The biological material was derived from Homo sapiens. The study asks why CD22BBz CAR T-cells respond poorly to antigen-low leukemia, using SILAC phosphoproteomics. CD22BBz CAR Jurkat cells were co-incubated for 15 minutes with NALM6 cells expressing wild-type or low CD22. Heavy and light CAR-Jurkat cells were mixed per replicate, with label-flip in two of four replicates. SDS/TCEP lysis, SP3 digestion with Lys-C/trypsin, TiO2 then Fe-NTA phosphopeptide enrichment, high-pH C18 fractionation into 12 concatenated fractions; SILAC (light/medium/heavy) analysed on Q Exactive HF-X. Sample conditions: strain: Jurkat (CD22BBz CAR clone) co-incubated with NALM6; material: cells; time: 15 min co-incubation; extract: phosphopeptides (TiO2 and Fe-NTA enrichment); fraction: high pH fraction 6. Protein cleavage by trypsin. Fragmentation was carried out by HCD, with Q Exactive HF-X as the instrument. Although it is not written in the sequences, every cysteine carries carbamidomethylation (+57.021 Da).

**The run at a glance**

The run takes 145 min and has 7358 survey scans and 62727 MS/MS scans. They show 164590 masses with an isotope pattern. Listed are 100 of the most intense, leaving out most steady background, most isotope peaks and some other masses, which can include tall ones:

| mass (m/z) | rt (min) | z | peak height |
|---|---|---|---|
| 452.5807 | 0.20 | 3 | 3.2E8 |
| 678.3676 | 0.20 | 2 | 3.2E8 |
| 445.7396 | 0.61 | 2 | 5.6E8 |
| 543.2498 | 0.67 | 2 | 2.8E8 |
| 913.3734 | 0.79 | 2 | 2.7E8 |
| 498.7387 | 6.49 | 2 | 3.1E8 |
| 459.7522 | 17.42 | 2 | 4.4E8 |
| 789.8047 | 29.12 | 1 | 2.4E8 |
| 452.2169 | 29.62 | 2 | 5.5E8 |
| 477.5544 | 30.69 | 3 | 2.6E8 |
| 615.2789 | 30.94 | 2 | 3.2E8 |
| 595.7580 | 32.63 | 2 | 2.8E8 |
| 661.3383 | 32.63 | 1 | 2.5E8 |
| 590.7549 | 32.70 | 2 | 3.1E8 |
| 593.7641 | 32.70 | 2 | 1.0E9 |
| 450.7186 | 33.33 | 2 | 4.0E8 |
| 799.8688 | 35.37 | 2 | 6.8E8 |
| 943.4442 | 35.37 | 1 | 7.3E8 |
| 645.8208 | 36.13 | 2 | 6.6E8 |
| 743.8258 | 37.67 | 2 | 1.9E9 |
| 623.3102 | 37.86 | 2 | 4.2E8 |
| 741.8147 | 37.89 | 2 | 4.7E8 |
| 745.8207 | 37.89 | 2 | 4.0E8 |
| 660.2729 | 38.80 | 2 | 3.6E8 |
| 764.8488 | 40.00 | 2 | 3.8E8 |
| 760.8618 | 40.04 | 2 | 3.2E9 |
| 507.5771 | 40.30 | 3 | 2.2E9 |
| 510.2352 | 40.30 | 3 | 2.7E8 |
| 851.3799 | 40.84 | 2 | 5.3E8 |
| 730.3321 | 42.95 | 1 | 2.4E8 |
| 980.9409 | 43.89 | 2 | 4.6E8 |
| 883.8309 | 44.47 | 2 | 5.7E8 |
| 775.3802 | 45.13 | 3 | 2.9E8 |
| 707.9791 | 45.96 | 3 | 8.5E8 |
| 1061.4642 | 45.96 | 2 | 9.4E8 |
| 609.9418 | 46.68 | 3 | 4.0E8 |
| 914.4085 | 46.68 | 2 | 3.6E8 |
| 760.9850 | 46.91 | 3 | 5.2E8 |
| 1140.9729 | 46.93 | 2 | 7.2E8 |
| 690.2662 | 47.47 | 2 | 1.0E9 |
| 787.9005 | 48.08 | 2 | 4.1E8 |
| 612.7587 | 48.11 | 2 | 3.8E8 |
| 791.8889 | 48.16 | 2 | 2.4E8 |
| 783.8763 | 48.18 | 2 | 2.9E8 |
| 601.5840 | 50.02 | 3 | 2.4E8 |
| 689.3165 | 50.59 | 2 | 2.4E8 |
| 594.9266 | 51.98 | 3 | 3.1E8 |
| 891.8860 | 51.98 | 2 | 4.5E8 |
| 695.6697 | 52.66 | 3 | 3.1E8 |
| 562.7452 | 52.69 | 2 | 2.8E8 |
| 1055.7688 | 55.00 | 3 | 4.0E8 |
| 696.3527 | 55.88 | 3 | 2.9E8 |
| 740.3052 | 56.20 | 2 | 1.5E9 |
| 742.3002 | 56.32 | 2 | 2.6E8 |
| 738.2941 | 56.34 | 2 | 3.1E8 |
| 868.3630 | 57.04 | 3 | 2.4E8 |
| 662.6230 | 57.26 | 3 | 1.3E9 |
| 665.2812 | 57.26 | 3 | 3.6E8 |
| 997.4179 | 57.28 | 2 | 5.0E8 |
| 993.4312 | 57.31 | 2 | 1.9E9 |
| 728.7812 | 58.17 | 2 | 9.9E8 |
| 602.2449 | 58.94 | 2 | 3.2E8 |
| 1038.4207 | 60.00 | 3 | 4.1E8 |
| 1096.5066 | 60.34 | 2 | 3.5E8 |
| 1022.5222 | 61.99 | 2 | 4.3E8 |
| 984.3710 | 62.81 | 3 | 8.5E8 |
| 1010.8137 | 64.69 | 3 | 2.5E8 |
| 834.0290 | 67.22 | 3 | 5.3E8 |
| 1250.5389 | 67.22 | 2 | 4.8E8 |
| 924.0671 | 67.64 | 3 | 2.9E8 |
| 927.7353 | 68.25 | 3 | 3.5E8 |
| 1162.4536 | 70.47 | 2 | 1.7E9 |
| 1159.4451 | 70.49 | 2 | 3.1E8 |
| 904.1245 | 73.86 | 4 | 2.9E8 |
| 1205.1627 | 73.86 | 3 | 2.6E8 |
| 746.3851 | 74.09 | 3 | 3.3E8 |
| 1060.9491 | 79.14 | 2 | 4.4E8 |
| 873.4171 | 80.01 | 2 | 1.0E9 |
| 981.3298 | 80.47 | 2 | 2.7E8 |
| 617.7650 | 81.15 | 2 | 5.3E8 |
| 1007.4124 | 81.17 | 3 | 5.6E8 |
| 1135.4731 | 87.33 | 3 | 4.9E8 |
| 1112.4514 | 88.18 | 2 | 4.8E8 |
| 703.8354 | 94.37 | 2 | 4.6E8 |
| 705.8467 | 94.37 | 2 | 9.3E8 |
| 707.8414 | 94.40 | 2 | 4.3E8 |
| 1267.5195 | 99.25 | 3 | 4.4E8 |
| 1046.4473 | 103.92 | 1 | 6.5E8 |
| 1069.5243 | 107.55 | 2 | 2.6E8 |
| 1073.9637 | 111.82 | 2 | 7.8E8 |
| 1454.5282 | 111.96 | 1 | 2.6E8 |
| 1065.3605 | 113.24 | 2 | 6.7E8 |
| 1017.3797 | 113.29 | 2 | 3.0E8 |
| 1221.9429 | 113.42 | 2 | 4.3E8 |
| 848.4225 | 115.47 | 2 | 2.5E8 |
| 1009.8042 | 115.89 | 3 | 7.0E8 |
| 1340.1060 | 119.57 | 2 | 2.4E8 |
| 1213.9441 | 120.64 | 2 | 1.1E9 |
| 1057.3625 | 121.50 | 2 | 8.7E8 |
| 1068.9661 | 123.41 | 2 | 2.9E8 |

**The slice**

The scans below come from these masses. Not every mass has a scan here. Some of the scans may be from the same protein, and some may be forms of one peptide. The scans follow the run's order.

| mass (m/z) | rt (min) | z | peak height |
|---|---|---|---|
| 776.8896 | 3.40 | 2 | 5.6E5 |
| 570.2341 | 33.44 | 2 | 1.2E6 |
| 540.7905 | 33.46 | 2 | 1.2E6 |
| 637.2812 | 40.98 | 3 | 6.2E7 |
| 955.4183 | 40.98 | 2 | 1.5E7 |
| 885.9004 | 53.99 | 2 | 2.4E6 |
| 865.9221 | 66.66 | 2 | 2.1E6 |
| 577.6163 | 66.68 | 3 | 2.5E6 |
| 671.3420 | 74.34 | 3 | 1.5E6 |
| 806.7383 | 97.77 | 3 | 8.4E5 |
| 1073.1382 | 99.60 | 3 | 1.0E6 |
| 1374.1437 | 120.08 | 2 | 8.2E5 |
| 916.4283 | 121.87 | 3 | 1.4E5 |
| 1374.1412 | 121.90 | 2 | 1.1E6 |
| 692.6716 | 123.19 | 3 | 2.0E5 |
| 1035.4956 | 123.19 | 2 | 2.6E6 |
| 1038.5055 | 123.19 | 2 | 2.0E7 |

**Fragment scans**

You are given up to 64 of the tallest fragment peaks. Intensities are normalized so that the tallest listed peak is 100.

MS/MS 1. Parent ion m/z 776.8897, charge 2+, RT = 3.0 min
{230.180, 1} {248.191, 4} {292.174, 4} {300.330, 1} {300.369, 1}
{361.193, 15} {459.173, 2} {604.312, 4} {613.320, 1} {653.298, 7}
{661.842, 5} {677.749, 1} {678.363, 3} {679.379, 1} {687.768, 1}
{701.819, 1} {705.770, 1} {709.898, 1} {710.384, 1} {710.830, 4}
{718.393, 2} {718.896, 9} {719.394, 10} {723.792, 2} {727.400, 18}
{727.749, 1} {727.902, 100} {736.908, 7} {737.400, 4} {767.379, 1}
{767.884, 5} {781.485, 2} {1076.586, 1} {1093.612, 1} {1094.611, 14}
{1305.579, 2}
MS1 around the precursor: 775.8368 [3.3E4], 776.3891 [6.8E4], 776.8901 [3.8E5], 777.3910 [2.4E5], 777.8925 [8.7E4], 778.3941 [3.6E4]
Leading candidate: R[+6.0201]ES[+79.9663]PSEER[+6.0201]LEPK[+4.0251], likely
Annotated peaks: 248.191 (y2), 781.485 (y6), 1094.611 (y9), 292.174 (b2), 459.173 (b3), 1305.579 (b10), 653.298 (b10^2), 701.819 (b11^2), 230.180 (y2-H2O), 1076.586 (y9-H2O), 361.193 (b3-H3PO4), 604.312 (b10-H3PO4^2), 727.902 (precursor-H3PO4^2), 767.884 (precursor-H2O^2)

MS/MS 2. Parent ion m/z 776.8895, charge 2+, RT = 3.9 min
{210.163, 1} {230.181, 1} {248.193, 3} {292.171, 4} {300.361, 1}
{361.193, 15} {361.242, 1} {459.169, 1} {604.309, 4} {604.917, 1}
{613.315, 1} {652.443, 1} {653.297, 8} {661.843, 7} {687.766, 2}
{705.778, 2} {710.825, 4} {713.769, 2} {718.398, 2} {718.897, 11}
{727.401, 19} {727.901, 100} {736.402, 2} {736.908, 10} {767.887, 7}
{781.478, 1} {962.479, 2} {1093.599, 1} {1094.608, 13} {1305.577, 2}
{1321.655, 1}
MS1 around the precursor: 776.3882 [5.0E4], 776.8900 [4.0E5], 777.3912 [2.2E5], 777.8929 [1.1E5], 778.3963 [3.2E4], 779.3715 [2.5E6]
Leading candidate: R[+6.0201]ES[+79.9663]PSEER[+6.0201]LEPK[+4.0251], likely
Annotated peaks: 248.193 (y2), 652.443 (y5), 781.478 (y6), 1094.608 (y9), 292.171 (b2), 459.169 (b3), 1305.577 (b10), 653.297 (b10^2), 230.181 (y2-H2O), 361.193 (b3-H3PO4), 604.309 (b10-H3PO4^2), 727.901 (precursor-H3PO4^2), 767.887 (precursor-H2O^2)

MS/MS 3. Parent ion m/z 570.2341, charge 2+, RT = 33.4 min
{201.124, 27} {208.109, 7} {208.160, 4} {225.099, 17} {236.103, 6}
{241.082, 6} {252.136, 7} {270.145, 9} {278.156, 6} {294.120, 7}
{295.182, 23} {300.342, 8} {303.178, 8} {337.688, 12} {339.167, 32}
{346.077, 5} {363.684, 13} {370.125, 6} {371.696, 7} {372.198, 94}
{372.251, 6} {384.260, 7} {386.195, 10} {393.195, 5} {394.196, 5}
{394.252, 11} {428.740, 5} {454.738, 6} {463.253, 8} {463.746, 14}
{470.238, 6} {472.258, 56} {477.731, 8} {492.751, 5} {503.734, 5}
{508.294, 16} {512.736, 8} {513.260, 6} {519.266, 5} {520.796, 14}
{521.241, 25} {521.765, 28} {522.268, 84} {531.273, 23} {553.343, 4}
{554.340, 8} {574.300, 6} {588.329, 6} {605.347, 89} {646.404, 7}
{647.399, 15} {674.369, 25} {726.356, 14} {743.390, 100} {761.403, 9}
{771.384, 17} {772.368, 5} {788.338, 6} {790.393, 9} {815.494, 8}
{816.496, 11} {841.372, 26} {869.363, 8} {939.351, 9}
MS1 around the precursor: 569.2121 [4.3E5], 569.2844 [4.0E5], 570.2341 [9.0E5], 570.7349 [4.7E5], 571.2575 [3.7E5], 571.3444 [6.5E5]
Leading candidate: SIS[+79.9663]S[+79.9663]PNVNR[+6.0201], probable
Annotated peaks: 295.182 (y2), 394.252 (y3), 508.294 (y4), 605.347 (y5), 303.178 (y5^2), 939.351 (y7), 201.124 (b2), 278.156 (y2-NH3), 588.329 (y5-NH3), 674.369 (y6-H3PO4), 337.688 (y6-H3PO4^2), 841.372 (y7-H3PO4), 477.731 (y8-H3PO4^2), 270.145 (b3-H3PO4), 521.241 (precursor-H3PO4^2)

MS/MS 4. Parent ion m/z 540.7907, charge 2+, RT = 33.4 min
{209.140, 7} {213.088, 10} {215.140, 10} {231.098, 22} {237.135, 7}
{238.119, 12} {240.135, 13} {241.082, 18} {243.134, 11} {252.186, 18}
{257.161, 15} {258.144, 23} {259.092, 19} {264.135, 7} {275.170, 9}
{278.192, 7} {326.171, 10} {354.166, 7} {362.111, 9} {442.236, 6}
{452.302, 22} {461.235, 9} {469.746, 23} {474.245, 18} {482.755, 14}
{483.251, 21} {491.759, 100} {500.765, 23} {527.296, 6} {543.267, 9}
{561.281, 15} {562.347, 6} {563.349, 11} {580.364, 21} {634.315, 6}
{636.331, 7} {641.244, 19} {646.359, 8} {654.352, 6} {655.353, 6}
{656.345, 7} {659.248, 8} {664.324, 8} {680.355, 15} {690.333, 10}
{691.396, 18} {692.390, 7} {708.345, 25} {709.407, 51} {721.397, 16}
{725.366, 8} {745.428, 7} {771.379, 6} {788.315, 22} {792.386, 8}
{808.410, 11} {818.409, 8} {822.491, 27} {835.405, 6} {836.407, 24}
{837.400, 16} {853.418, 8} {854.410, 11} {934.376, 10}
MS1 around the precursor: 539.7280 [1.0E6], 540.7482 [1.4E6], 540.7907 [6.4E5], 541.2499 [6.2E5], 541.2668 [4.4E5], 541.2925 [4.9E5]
Leading candidate: EEIEQSLTK[+4.0251], confident
Annotated peaks: 252.186 (y2), 452.302 (y4), 580.364 (y5), 709.407 (y6), 822.491 (y7), 259.092 (b2), 562.347 (y5-H2O), 691.396 (y6-H2O), 692.390 (y6-NH3), 241.082 (b2-H2O), 354.166 (b3-H2O), 231.098 (a2)

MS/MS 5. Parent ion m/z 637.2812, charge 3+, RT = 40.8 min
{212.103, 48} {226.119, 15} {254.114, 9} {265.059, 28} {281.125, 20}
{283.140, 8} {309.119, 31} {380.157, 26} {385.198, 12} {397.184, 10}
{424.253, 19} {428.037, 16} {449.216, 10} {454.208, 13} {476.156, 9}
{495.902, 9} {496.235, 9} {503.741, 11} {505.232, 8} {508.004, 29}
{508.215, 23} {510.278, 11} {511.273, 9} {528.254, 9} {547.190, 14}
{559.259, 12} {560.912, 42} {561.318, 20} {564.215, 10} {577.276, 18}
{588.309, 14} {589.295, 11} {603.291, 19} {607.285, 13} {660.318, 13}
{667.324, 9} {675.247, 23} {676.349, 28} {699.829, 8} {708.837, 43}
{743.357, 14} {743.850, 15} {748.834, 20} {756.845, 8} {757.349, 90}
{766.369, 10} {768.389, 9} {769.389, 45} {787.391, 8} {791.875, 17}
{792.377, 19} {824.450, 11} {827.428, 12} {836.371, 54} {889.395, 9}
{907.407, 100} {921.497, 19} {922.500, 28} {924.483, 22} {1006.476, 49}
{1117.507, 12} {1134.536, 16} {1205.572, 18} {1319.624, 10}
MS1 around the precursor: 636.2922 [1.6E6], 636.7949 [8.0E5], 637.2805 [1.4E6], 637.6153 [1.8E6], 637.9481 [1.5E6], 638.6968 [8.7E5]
Leading candidate: ASAPS[+79.9663]PNAQVACDHCLK[+4.0251], probable
Annotated peaks: 424.253 (y3), 561.318 (y4), 836.371 (y6), 907.407 (y7), 454.208 (y7^2), 1006.476 (y8), 503.741 (y8^2), 1134.536 (y9), 1205.572 (y10), 603.291 (y10^2), 1319.624 (y11), 660.318 (y11^2), 708.837 (y12^2), 560.912 (y14^3), 889.395 (y7-H2O), 1117.507 (y9-NH3), 559.259 (y9-NH3^2), 699.829 (y12-H2O^2), 791.875 (y14-H3PO4^2), 212.103 (b3-H2O), 476.156 (b5-H2O), 607.285 (b7-H3PO4), 265.059 (internal-PS[+79.9663]), 283.140 (internal-PNA), 547.190 (internal-PS[+79.9663]PNA), 675.247 (internal-PS[+79.9663]PNAQ), 792.377 (y14-H3PO4^2+i)

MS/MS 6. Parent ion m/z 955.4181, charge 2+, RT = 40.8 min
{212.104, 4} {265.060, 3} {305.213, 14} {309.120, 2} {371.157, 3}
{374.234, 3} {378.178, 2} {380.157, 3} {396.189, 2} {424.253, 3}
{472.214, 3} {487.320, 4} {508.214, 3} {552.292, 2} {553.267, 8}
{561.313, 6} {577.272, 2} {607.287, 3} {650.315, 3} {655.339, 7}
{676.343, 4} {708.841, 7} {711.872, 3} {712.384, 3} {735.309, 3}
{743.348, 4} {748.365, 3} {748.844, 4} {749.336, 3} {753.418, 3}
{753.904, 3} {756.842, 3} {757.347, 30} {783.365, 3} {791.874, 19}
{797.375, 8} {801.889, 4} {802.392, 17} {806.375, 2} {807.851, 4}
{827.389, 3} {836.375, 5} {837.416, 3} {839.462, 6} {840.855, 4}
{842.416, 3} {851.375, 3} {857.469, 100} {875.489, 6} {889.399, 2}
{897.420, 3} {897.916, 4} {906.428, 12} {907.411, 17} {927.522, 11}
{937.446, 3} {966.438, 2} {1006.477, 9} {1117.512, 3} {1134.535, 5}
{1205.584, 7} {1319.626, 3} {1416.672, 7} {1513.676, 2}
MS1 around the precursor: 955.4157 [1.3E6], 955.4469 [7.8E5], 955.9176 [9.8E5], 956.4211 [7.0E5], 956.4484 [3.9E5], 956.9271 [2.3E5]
Same neutral mass as scan 5, at another charge and at about the same time. The peaks in common include scan 5's y4, y6, y7, y8, y9, y10, y11 and y12^2.
Leading candidate: ASAPS[+79.9663]PNAQVACDHCLK[+4.0251], confident
Annotated peaks: 424.253 (y3), 561.313 (y4), 676.343 (y5), 836.375 (y6), 907.411 (y7), 1006.477 (y8), 1134.535 (y9), 1205.584 (y10), 1319.626 (y11), 1416.672 (y12), 708.841 (y12^2), 840.855 (y14^2), 889.399 (y7-H2O), 1117.512 (y9-NH3), 743.348 (y13-H3PO4^2), 791.874 (y14-H3PO4^2), 827.389 (y15-H3PO4^2), 212.104 (b3-H2O), 396.189 (b5-H3PO4), 607.287 (b7-H3PO4), 806.375 (b9-H3PO4), 906.428 (precursor-H3PO4^2)

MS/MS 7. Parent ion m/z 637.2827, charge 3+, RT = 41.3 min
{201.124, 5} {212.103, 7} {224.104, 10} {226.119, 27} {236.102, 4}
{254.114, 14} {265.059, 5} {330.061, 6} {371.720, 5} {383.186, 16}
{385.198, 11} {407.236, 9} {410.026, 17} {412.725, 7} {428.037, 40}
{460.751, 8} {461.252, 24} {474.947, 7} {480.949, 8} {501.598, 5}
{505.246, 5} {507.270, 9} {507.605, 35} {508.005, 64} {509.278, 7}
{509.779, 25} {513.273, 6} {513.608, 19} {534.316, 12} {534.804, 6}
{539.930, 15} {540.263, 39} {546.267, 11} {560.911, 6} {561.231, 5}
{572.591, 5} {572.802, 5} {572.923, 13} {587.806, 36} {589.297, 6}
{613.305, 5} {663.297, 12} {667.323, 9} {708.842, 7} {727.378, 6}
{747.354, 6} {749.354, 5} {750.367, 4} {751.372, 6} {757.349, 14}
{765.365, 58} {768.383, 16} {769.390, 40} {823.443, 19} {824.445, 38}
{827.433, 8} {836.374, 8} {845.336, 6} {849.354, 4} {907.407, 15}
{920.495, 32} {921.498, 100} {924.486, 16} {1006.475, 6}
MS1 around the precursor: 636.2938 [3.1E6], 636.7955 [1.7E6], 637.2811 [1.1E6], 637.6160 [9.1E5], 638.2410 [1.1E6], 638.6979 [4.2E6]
Leading candidate: ASAPS[+79.9663]PNAQVACDHCLK[+4.0251], possible; or AS[+79.9663]APSPNAQVACDHCLK[+4.0251], unlikely
Positional isomers that this scan does not fully resolve.
Annotated peaks, taking the likeliest candidate: 836.374 (y6), 907.407 (y7), 1006.475 (y8), 708.842 (y12^2), 560.911 (y14^3), 212.103 (b3-H2O)

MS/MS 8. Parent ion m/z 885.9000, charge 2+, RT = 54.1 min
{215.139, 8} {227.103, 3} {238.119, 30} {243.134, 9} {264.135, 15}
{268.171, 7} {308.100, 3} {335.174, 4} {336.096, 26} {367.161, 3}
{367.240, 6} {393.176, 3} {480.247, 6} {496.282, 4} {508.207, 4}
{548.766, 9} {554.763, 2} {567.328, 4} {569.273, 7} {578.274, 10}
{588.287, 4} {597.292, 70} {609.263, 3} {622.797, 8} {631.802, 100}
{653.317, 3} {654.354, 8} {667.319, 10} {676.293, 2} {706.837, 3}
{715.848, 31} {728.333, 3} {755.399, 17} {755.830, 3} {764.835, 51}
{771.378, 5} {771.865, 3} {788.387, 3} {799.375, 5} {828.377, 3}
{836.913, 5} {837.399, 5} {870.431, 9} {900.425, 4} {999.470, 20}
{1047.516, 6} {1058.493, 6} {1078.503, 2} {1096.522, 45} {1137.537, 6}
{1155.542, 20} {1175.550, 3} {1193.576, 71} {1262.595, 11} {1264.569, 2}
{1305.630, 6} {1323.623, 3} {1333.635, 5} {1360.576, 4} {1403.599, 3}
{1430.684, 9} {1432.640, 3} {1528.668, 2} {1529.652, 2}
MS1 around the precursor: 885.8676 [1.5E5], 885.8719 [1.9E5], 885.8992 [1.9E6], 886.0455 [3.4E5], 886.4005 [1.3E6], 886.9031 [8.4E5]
Leading candidate: LEPAS[+79.9663]PPEDTSAEVSR[+6.0201], confident
Annotated peaks: 268.171 (y2), 367.240 (y3), 496.282 (y4), 654.354 (y6), 755.399 (y7), 870.431 (y8), 999.470 (y9), 1096.522 (y10), 548.766 (y10^2), 1193.576 (y11), 597.292 (y11^2), 1360.576 (y12), 1528.668 (y14), 764.835 (y14^2), 243.134 (b2), 1078.503 (y10-H2O), 588.287 (y11-H2O^2), 1262.595 (y12-H3PO4), 631.802 (y12-H3PO4^2), 1333.635 (y13-H3PO4), 667.319 (y13-H3PO4^2), 1430.684 (y14-H3PO4), 715.848 (y14-H3PO4^2), 755.830 (y14-H2O^2), 480.247 (b5-H3PO4), 215.139 (a2), 836.913 (precursor-H3PO4^2), 227.103 (internal-EP), 336.096 (internal-PAS[+79.9663])

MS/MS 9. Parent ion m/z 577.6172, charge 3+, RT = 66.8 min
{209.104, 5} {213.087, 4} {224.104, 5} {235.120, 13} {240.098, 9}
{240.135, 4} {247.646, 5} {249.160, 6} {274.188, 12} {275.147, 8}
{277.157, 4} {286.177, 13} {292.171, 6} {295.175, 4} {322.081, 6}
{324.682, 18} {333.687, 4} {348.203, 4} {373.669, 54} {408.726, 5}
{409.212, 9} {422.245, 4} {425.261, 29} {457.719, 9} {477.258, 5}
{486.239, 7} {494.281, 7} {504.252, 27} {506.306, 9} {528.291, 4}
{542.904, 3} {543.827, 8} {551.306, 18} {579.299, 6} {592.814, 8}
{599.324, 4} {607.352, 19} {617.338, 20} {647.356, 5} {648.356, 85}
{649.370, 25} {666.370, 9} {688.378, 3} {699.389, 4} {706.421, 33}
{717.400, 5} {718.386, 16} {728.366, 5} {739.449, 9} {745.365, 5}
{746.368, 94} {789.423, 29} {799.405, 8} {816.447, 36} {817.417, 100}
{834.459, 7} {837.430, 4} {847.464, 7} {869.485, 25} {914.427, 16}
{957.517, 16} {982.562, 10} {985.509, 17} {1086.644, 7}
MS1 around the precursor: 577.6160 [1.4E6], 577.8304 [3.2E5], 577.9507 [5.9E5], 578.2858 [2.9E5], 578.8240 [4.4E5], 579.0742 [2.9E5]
Leading candidate: ER[+6.0201]PDLEAPAPGS[+79.9663]PFR[+6.0201], confident
Annotated peaks: 425.261 (y3), 373.669 (y6^2), 914.427 (y8), 457.719 (y8^2), 292.171 (b2), 504.252 (b4), 617.338 (b5), 746.368 (b6), 817.417 (b7), 409.212 (b7^2), 985.509 (b9), 494.281 (y4-H3PO4), 247.646 (y4-H3PO4^2), 551.306 (y5-H3PO4), 648.356 (y6-H3PO4), 324.682 (y6-H3PO4^2), 816.447 (y8-H3PO4), 408.726 (y8-H3PO4^2), 275.147 (b2-NH3), 486.239 (b4-H2O), 599.324 (b5-H2O), 728.366 (b6-H2O), 799.405 (b7-H2O), 718.386 (a6), 789.423 (a7), 957.517 (a9), 213.087 (internal-PD), 240.135 (internal-APA), 322.081 (internal-PGS[+79.9663])

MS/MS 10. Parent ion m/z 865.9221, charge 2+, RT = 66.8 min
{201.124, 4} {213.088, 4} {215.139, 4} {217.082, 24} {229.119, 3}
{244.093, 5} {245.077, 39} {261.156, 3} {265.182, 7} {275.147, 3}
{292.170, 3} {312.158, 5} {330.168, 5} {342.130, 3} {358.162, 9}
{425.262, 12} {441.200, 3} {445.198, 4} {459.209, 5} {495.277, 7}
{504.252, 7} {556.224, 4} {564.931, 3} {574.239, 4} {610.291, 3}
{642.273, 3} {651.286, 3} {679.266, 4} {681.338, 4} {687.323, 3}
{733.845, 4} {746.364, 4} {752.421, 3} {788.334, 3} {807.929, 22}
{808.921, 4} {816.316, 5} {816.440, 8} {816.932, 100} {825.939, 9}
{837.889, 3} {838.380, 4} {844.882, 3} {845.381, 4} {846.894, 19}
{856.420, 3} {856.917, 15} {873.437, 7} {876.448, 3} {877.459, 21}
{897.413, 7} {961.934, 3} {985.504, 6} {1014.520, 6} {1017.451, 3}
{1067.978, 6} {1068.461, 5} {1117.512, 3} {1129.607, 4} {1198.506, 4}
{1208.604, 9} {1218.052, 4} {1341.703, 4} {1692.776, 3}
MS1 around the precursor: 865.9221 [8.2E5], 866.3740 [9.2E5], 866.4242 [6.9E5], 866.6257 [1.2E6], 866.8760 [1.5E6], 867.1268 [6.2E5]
Same neutral mass as scan 9, in a different charge state and at about the same time. Recurring here: that scan's b2, b4, b6, b9 and y3.
Leading candidate: ER[+6.0201]PDLEAPAPGS[+79.9663]PFR[+6.0201], confident
Annotated peaks: 425.262 (y3), 292.170 (b2), 504.252 (b4), 746.364 (b6), 985.504 (b9), 574.239 (y4-H2O), 816.440 (y8-H3PO4), 897.413 (y8-NH3), 1129.607 (y11-H3PO4), 1341.703 (y13-H3PO4), 752.421 (y14-H3PO4^2), 275.147 (b2-NH3), 1208.604 (b12-H3PO4), 816.932 (precursor-H3PO4^2), 856.917 (precursor-H2O^2), 358.162 (internal-DLE)

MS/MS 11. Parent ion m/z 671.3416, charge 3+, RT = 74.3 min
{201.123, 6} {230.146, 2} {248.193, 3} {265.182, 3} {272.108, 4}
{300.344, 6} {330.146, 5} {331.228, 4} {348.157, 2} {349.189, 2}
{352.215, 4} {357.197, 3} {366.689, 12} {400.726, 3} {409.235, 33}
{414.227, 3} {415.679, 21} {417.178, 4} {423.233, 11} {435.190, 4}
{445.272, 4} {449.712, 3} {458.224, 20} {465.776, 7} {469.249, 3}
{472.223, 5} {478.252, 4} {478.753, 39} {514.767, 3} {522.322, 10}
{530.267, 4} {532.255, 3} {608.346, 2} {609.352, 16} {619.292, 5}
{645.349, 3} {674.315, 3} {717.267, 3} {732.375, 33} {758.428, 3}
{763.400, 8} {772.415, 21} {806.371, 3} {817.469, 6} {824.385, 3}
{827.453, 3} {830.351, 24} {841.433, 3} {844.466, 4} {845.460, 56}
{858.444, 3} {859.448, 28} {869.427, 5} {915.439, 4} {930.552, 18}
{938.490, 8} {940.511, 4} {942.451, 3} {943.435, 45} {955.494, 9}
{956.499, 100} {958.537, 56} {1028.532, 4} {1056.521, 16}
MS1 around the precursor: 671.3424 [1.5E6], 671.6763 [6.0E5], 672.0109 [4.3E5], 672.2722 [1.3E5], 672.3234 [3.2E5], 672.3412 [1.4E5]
Leading candidate: LSGS[+79.9663]R[+6.0201]QDLIPSYSLGSNK[+4.0251], likely; or LS[+79.9663]GSR[+6.0201]QDLIPSYSLGSNK[+4.0251], unlikely
Positional isomers that this scan does not fully resolve.
Annotated peaks, taking the likeliest candidate: 265.182 (y2), 352.215 (y3), 409.235 (y4), 522.322 (y5), 609.352 (y6), 772.415 (y7), 859.448 (y8), 956.499 (y9), 478.753 (y9^2), 201.123 (b2), 830.351 (b7), 415.679 (b7^2), 943.435 (b8), 472.223 (b8^2), 1056.521 (b9), 841.433 (y8-H2O), 938.490 (y9-H2O), 869.427 (y15-NH3^2), 732.375 (b7-H3PO4), 366.689 (b7-H3PO4^2), 845.460 (b8-H3PO4), 423.233 (b8-H3PO4^2), 958.537 (b9-H3PO4), 915.439 (a8), 1028.532 (a9), 330.146 (internal-PSY-H2O), 348.157 (internal-PSY), 435.190 (internal-PSYS)

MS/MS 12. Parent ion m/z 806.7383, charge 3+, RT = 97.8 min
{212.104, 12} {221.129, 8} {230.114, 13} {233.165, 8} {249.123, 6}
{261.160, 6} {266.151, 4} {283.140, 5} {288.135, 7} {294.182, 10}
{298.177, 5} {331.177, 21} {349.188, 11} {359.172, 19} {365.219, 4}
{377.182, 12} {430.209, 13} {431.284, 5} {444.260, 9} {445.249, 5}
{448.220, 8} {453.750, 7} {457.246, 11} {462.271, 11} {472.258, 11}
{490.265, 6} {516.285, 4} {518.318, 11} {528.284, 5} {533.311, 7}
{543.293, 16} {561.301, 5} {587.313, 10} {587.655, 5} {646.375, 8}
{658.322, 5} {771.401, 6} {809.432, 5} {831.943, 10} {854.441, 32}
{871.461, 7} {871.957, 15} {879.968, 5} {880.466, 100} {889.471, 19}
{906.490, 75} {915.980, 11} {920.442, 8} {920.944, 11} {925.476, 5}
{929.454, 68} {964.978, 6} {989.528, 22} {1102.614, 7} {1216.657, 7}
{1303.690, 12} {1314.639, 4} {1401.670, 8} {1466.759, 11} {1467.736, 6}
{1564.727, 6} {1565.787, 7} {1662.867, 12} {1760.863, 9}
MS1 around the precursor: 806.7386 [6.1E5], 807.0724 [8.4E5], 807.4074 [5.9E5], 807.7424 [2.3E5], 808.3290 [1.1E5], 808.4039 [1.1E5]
Leading candidate: AGTFIAPPVYSNIT[+79.9663]PYQSHLR[+6.0201], confident
Annotated peaks: 431.284 (y3), 518.318 (y4), 646.375 (y5), 809.432 (y6), 906.490 (y7), 453.750 (y7^2), 1314.639 (y10), 1401.670 (y11), 1564.727 (y12), 1760.863 (y14), 929.454 (y15^2), 964.978 (y16^2), 230.114 (b3), 377.182 (b4), 490.265 (b5), 561.301 (b6), 889.471 (y7-NH3), 989.528 (y8-H3PO4), 1102.614 (y9-H3PO4), 1216.657 (y10-H3PO4), 1303.690 (y11-H3PO4), 1466.759 (y12-H3PO4), 1662.867 (y14-H3PO4), 831.943 (y14-H3PO4^2), 880.466 (y15-H3PO4^2), 920.442 (y15-H2O^2), 920.944 (y15-NH3^2), 915.980 (y16-H3PO4^2), 212.104 (b3-H2O), 359.172 (b4-H2O), 472.258 (b5-H2O), 543.293 (b6-H2O), 349.188 (a4), 462.271 (a5), 533.311 (a6), 221.129 (internal-TF-CO), 233.165 (internal-FI-CO), 249.123 (internal-TF), 261.160 (internal-FI), 266.151 (internal-APP), 294.182 (internal-PPV), 365.219 (internal-APPV), 457.246 (internal-PPVY), 658.322 (internal-PPVYSN)

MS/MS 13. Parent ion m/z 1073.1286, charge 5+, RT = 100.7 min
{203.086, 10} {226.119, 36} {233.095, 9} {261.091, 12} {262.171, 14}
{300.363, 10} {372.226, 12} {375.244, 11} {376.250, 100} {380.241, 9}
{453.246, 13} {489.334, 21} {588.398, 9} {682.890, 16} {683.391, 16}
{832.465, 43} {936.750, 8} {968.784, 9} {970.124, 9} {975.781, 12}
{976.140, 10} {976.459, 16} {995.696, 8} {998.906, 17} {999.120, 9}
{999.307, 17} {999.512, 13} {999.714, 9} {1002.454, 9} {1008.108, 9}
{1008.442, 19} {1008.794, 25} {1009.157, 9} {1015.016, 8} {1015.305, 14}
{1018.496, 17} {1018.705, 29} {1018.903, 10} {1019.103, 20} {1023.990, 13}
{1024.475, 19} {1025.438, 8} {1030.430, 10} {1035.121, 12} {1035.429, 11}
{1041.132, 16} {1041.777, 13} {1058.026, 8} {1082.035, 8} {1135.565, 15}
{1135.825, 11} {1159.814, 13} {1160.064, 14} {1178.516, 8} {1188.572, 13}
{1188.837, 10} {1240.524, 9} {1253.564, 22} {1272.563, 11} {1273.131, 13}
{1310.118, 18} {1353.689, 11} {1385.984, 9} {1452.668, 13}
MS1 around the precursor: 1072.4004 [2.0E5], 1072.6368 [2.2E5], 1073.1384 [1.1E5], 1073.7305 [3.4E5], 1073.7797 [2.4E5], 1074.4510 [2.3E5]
Leading candidate: unidentified

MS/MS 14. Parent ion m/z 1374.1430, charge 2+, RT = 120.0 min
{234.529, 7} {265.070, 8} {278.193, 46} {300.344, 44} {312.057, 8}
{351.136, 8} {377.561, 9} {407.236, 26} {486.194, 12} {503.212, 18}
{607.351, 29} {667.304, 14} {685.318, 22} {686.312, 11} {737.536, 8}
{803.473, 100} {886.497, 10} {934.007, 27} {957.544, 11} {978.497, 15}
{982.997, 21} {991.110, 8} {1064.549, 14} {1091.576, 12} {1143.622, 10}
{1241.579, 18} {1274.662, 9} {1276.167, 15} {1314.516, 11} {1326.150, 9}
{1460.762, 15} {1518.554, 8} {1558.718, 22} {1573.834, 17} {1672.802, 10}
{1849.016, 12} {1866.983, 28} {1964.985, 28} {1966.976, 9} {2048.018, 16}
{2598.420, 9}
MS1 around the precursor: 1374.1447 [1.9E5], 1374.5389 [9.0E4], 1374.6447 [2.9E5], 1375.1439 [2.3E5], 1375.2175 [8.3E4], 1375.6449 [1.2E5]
Leading candidate: TNSAEVT[+79.9663]PPVLSVMGEAT[+79.9663]PVSIEPR[+6.0201], probable
Annotated peaks: 278.193 (y2), 407.236 (y3), 607.351 (y5), 803.473 (y7), 1241.579 (y11), 1558.718 (y14), 1964.985 (y18), 982.997 (y18^2), 503.212 (b5), 957.544 (y9-H3PO4), 1143.622 (y11-H3PO4), 1274.662 (y12-H3PO4), 1460.762 (y14-H3PO4), 1573.834 (y15-H3PO4), 934.007 (y18-H3PO4^2), 2048.018 (y19-H3PO4), 685.318 (b7-H3PO4), 978.497 (b10-H3PO4), 1091.576 (b11-H3PO4)

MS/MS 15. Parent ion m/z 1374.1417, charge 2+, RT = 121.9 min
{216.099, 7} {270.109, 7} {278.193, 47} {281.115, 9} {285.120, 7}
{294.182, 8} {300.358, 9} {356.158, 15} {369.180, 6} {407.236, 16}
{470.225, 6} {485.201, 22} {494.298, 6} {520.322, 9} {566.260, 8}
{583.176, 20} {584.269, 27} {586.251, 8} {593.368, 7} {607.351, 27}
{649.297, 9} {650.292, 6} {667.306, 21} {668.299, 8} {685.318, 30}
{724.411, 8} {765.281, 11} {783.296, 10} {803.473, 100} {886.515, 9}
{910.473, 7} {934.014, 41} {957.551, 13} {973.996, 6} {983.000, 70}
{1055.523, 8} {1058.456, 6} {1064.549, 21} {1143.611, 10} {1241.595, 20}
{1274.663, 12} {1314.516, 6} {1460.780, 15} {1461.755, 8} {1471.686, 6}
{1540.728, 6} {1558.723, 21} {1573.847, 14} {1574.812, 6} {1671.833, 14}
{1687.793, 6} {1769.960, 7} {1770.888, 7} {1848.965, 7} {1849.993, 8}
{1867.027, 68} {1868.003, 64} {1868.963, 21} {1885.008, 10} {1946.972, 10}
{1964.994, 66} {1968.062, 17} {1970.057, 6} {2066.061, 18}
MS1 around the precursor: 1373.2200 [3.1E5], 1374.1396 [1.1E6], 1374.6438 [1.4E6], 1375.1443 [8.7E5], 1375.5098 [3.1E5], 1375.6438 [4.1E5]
Same precursor as scan 14, but 2 min later. A modification may sit on another residue here, which would move the fragments between the two sites. The peaks in common include that scan's y2, y3, y5, y7, y11, y14, y18 and y18^2.
Leading candidate: TNS[+79.9663]AEVTPPVLSVMGEAT[+79.9663]PVSIEPR[+6.0201], probable
Annotated peaks: 278.193 (y2), 407.236 (y3), 520.322 (y4), 607.351 (y5), 803.473 (y7), 1055.523 (y9), 1241.595 (y11), 1471.686 (y13), 1558.723 (y14), 1671.833 (y15), 1770.888 (y16), 1964.994 (y18), 983.000 (y18^2), 2066.061 (y19), 216.099 (b2), 583.176 (b5), 783.296 (b7), 886.515 (y8-H3PO4), 957.551 (y9-H3PO4), 1143.611 (y11-H3PO4), 1274.663 (y12-H3PO4), 1540.728 (y14-H2O), 1573.847 (y15-H3PO4), 1769.960 (y17-H3PO4), 1867.027 (y18-H3PO4), 1946.972 (y18-H2O), 934.014 (y18-H3PO4^2), 973.996 (y18-H2O^2), 1968.062 (y19-H3PO4), 285.120 (b3-H3PO4), 356.158 (b4-H3PO4), 485.201 (b5-H3PO4), 584.269 (b6-H3PO4), 685.318 (b7-H3PO4), 765.281 (b7-H2O), 1058.456 (b10-H2O), 294.182 (internal-PPV), 494.298 (internal-PPVLS), 593.368 (internal-PPVLSV)

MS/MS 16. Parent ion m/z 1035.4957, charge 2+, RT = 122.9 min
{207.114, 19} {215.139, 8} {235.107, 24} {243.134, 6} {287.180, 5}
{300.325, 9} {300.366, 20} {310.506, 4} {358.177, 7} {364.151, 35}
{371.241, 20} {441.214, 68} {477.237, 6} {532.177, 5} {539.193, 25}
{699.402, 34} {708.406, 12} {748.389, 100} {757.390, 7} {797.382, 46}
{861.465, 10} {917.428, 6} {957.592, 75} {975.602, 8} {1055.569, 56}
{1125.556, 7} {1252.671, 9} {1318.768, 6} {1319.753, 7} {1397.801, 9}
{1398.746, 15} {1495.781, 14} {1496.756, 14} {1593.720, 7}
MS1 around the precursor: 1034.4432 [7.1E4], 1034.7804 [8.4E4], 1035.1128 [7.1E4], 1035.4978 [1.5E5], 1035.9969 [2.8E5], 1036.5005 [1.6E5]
Leading candidate: SFELPPYT[+79.9663]PPPILS[+79.9663]PVR, probable
Annotated peaks: 371.241 (y3), 861.465 (y7), 1055.569 (y9), 797.382 (y13^2), 235.107 (b2), 364.151 (b3), 477.237 (b4), 957.592 (y9-H3PO4), 1398.746 (y12-H3PO4), 1495.781 (y13-H3PO4), 748.389 (y13-H3PO4^2), 917.428 (b8-H3PO4), 207.114 (a2), 215.139 (internal-EL-CO), 243.134 (internal-EL), 358.177 (internal-PPY), 539.193 (internal-PPYT[+79.9663])

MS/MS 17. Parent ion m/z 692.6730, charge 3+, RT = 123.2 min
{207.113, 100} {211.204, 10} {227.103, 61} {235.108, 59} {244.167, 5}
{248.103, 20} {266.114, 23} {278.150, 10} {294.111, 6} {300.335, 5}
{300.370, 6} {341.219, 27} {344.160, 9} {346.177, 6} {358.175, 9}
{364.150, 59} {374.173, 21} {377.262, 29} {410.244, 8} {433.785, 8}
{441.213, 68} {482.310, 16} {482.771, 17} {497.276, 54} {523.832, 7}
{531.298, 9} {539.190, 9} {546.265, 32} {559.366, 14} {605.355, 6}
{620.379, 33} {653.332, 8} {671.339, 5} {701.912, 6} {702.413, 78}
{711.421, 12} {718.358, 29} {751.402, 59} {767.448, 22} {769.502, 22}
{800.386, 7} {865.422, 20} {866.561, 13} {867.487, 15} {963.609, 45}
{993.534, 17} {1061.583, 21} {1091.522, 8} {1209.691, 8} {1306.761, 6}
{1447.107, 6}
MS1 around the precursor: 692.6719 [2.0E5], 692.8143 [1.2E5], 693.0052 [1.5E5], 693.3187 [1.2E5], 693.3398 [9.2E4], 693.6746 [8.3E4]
Relative to scan 16, the neutral mass is about 6.02 Da heavier. The peaks in common include that scan's b2 and b3. Moved by the same mass, divided by the ion's charge: that scan's y3 to 377.262, y7 to 867.487, y9 to 1061.583, y13^2 to 800.386.
Leading candidate: SFELPPYT[+79.9663]PPPILS[+79.9663]PVR[+6.0201], confident
Annotated peaks: 377.262 (y3), 867.487 (y7), 482.771 (y8^2), 1061.583 (y9), 531.298 (y9^2), 800.386 (y13^2), 235.108 (b2), 364.150 (b3), 671.339 (b6), 559.366 (y5-H3PO4), 769.502 (y7-H3PO4), 866.561 (y8-H3PO4), 433.785 (y8-H3PO4^2), 963.609 (y9-H3PO4), 482.310 (y9-H3PO4^2), 751.402 (y13-H3PO4^2), 653.332 (b6-H2O), 207.113 (a2), 358.175 (internal-PPY), 539.190 (internal-PPYT[+79.9663])

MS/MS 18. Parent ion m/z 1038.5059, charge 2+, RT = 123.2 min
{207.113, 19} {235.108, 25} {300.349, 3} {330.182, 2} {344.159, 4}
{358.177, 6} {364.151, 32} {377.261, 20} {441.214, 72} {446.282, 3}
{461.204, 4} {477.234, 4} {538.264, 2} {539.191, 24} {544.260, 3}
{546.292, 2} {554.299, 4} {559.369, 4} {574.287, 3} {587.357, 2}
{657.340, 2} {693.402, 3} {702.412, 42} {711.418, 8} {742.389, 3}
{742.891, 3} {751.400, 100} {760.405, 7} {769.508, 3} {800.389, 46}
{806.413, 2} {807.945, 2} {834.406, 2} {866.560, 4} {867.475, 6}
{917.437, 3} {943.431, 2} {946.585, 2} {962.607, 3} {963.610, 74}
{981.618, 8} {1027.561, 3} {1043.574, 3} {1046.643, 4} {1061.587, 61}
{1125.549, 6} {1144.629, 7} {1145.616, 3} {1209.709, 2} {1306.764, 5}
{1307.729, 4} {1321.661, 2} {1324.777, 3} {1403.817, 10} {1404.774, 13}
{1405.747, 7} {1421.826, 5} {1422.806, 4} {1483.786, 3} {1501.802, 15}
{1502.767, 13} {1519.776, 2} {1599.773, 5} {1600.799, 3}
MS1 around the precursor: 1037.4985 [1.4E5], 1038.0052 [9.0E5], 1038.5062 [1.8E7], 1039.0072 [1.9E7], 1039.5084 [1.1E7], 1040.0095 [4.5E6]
The same neutral mass as scan 17, in a different charge state and at about the same time. Shared peaks include that scan's b2, b3, y3, y7, y9 and y13^2.
Leading candidate: SFELPPYT[+79.9663]PPPILS[+79.9663]PVR[+6.0201], confident
Annotated peaks: 377.261 (y3), 544.260 (y4), 657.340 (y5), 867.475 (y7), 1061.587 (y9), 1599.773 (y13), 800.389 (y13^2), 235.108 (b2), 364.151 (b3), 477.234 (b4), 574.287 (b5), 834.406 (b7), 446.282 (y4-H3PO4), 559.369 (y5-H3PO4), 769.508 (y7-H3PO4), 866.560 (y8-H3PO4), 963.610 (y9-H3PO4), 1043.574 (y9-H2O), 1144.629 (y10-H3PO4), 1501.802 (y13-H3PO4), 751.400 (y13-H3PO4^2), 807.945 (y14-H3PO4^2), 917.437 (b8-H3PO4), 207.113 (a2), 546.292 (a5), 806.413 (a7), 358.177 (internal-PPY), 539.191 (internal-PPYT[+79.9663])

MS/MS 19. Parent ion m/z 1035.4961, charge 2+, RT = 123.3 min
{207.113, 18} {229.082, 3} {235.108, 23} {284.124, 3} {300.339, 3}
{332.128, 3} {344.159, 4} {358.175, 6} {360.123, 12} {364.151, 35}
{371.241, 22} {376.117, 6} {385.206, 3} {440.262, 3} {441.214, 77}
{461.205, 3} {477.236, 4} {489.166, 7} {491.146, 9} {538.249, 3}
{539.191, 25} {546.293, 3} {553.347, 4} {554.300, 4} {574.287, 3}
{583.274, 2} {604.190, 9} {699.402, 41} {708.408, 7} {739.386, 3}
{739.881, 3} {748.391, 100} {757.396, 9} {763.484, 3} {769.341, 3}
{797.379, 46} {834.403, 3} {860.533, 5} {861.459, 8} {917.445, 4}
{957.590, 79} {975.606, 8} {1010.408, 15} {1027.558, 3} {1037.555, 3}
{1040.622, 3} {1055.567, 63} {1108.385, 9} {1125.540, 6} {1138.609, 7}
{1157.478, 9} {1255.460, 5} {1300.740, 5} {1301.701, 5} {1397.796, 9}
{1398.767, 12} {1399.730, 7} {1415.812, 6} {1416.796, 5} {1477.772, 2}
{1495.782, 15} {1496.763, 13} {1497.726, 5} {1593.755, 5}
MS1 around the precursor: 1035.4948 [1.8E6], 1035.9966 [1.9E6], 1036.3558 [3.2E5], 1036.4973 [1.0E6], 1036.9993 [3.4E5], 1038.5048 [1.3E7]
The same precursor as scan 16 and at about the same time. Shared peaks include that scan's b2, b3, b4, y3, y7, y9 and y13^2.
Leading candidate: SFELPPYT[+79.9663]PPPILS[+79.9663]PVR, confident
Annotated peaks: 371.241 (y3), 861.459 (y7), 1055.567 (y9), 1593.755 (y13), 797.379 (y13^2), 235.108 (b2), 364.151 (b3), 477.236 (b4), 574.287 (b5), 834.403 (b7), 440.262 (y4-H3PO4), 553.347 (y5-H3PO4), 763.484 (y7-H3PO4), 860.533 (y8-H3PO4), 957.590 (y9-H3PO4), 1037.555 (y9-H2O), 1138.609 (y10-H3PO4), 1495.782 (y13-H3PO4), 748.391 (y13-H3PO4^2), 917.445 (b8-H3PO4), 207.113 (a2), 546.293 (a5), 358.175 (internal-PPY), 539.191 (internal-PPYT[+79.9663])

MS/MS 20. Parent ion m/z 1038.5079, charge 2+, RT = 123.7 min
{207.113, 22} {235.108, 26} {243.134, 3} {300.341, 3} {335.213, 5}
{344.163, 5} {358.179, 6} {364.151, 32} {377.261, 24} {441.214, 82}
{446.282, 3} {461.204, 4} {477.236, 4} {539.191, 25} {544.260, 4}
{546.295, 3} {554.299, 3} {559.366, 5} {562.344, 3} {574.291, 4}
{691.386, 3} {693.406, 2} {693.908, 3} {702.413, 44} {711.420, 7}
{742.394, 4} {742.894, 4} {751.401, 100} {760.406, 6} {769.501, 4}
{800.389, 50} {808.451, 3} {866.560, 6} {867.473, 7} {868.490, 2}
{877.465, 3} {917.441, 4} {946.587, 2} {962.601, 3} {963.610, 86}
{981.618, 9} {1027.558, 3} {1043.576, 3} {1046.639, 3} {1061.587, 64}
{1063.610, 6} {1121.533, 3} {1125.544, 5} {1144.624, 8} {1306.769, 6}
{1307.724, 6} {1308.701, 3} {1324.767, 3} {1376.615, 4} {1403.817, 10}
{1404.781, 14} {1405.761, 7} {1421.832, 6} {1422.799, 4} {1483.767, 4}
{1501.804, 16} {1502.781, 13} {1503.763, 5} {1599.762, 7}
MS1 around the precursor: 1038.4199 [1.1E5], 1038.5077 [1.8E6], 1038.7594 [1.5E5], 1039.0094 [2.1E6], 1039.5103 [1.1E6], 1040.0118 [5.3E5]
Same precursor as scan 18 and at about the same time. The peaks in common include scan 18's b4, b5, y3, y4, y7, y9, y13 and y13^2.
Leading candidate: SFELPPYT[+79.9663]PPPILS[+79.9663]PVR[+6.0201], confident
Annotated peaks: 377.261 (y3), 544.260 (y4), 867.473 (y7), 1061.587 (y9), 1599.762 (y13), 800.389 (y13^2), 235.108 (b2), 364.151 (b3), 477.236 (b4), 574.291 (b5), 446.282 (y4-H3PO4), 559.366 (y5-H3PO4), 769.501 (y7-H3PO4), 866.560 (y8-H3PO4), 963.610 (y9-H3PO4), 1043.576 (y9-H2O), 1144.624 (y10-H3PO4), 1501.804 (y13-H3PO4), 751.401 (y13-H3PO4^2), 917.441 (b8-H3PO4), 207.113 (a2), 546.295 (a5), 243.134 (internal-EL), 358.179 (internal-PPY), 539.191 (internal-PPYT[+79.9663])

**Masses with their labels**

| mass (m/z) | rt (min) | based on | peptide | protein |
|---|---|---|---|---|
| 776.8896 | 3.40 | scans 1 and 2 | R[+6.0201]ES[+79.9663]PSEER[+6.0201]LEPK[+4.0251] (uncertain) | MIDEAS, if the peptide is right |
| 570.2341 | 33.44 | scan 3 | SIS[+79.9663]S[+79.9663]PNVNR[+6.0201] | KIF13B |
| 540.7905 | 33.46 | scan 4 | EEIEQSLTK[+4.0251] | TRIM25 |
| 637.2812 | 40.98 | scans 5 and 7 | ASAPS[+79.9663]PNAQVACDHCLK[+4.0251] | TRIM25 |
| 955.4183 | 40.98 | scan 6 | ASAPS[+79.9663]PNAQVACDHCLK[+4.0251] | TRIM25 |
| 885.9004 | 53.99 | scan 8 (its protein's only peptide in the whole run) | LEPAS[+79.9663]PPEDTSAEVSR[+6.0201] | GTF2IRD1 (rests on one peptide) |
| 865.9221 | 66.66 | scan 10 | ER[+6.0201]PDLEAPAPGS[+79.9663]PFR[+6.0201] | KIF13B |
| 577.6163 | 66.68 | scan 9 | ER[+6.0201]PDLEAPAPGS[+79.9663]PFR[+6.0201] | KIF13B |
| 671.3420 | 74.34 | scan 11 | LSGS[+79.9663]R[+6.0201]QDLIPSYSLGSNK[+4.0251] (site uncertain) | KIF13B |
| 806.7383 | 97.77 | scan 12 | AGTFIAPPVYSNIT[+79.9663]PYQSHLR[+6.0201] | MIDEAS |
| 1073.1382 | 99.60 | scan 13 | unlabelled | - |
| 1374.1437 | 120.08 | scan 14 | TNSAEVT[+79.9663]PPVLSVMGEAT[+79.9663]PVSIEPR[+6.0201] | MIDEAS |
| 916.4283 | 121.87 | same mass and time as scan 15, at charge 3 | TNS[+79.9663]AEVTPPVLSVMGEAT[+79.9663]PVSIEPR[+6.0201] | MIDEAS |
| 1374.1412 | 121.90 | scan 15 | TNS[+79.9663]AEVTPPVLSVMGEAT[+79.9663]PVSIEPR[+6.0201] | MIDEAS |
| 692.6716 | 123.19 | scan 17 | SFELPPYT[+79.9663]PPPILS[+79.9663]PVR[+6.0201] | MIDEAS |
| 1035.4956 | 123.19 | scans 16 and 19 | SFELPPYT[+79.9663]PPPILS[+79.9663]PVR | MIDEAS |
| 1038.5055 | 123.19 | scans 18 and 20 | SFELPPYT[+79.9663]PPPILS[+79.9663]PVR[+6.0201] | MIDEAS |

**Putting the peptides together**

- Scans 3, 9, 10 and 11: 3 peptides of Kinesin-like protein KIF13B (KIF13B, Q9NQT8). These scans cover residues 1379-1405 and 1633-1647 of its 1826 residues.
- Scans 4, 5 and 6: 2 peptides of E3 ubiquitin/ISG15 ligase TRIM25 (TRIM25, Q14258). These scans cover residues 96-112 and 293-301 of its 630 residues. Scan 7 may belong here too.
- Scans 12, 14, 15, 16, 17, 18, 19 and 20: 3 peptides of Mitotic deacetylase-associated SANT domain protein (MIDEAS, Q6PJG2). These scans cover residues 615-635, 648-664 and 698-722 of its 1045 residues. Scans 1 and 2 may belong here too.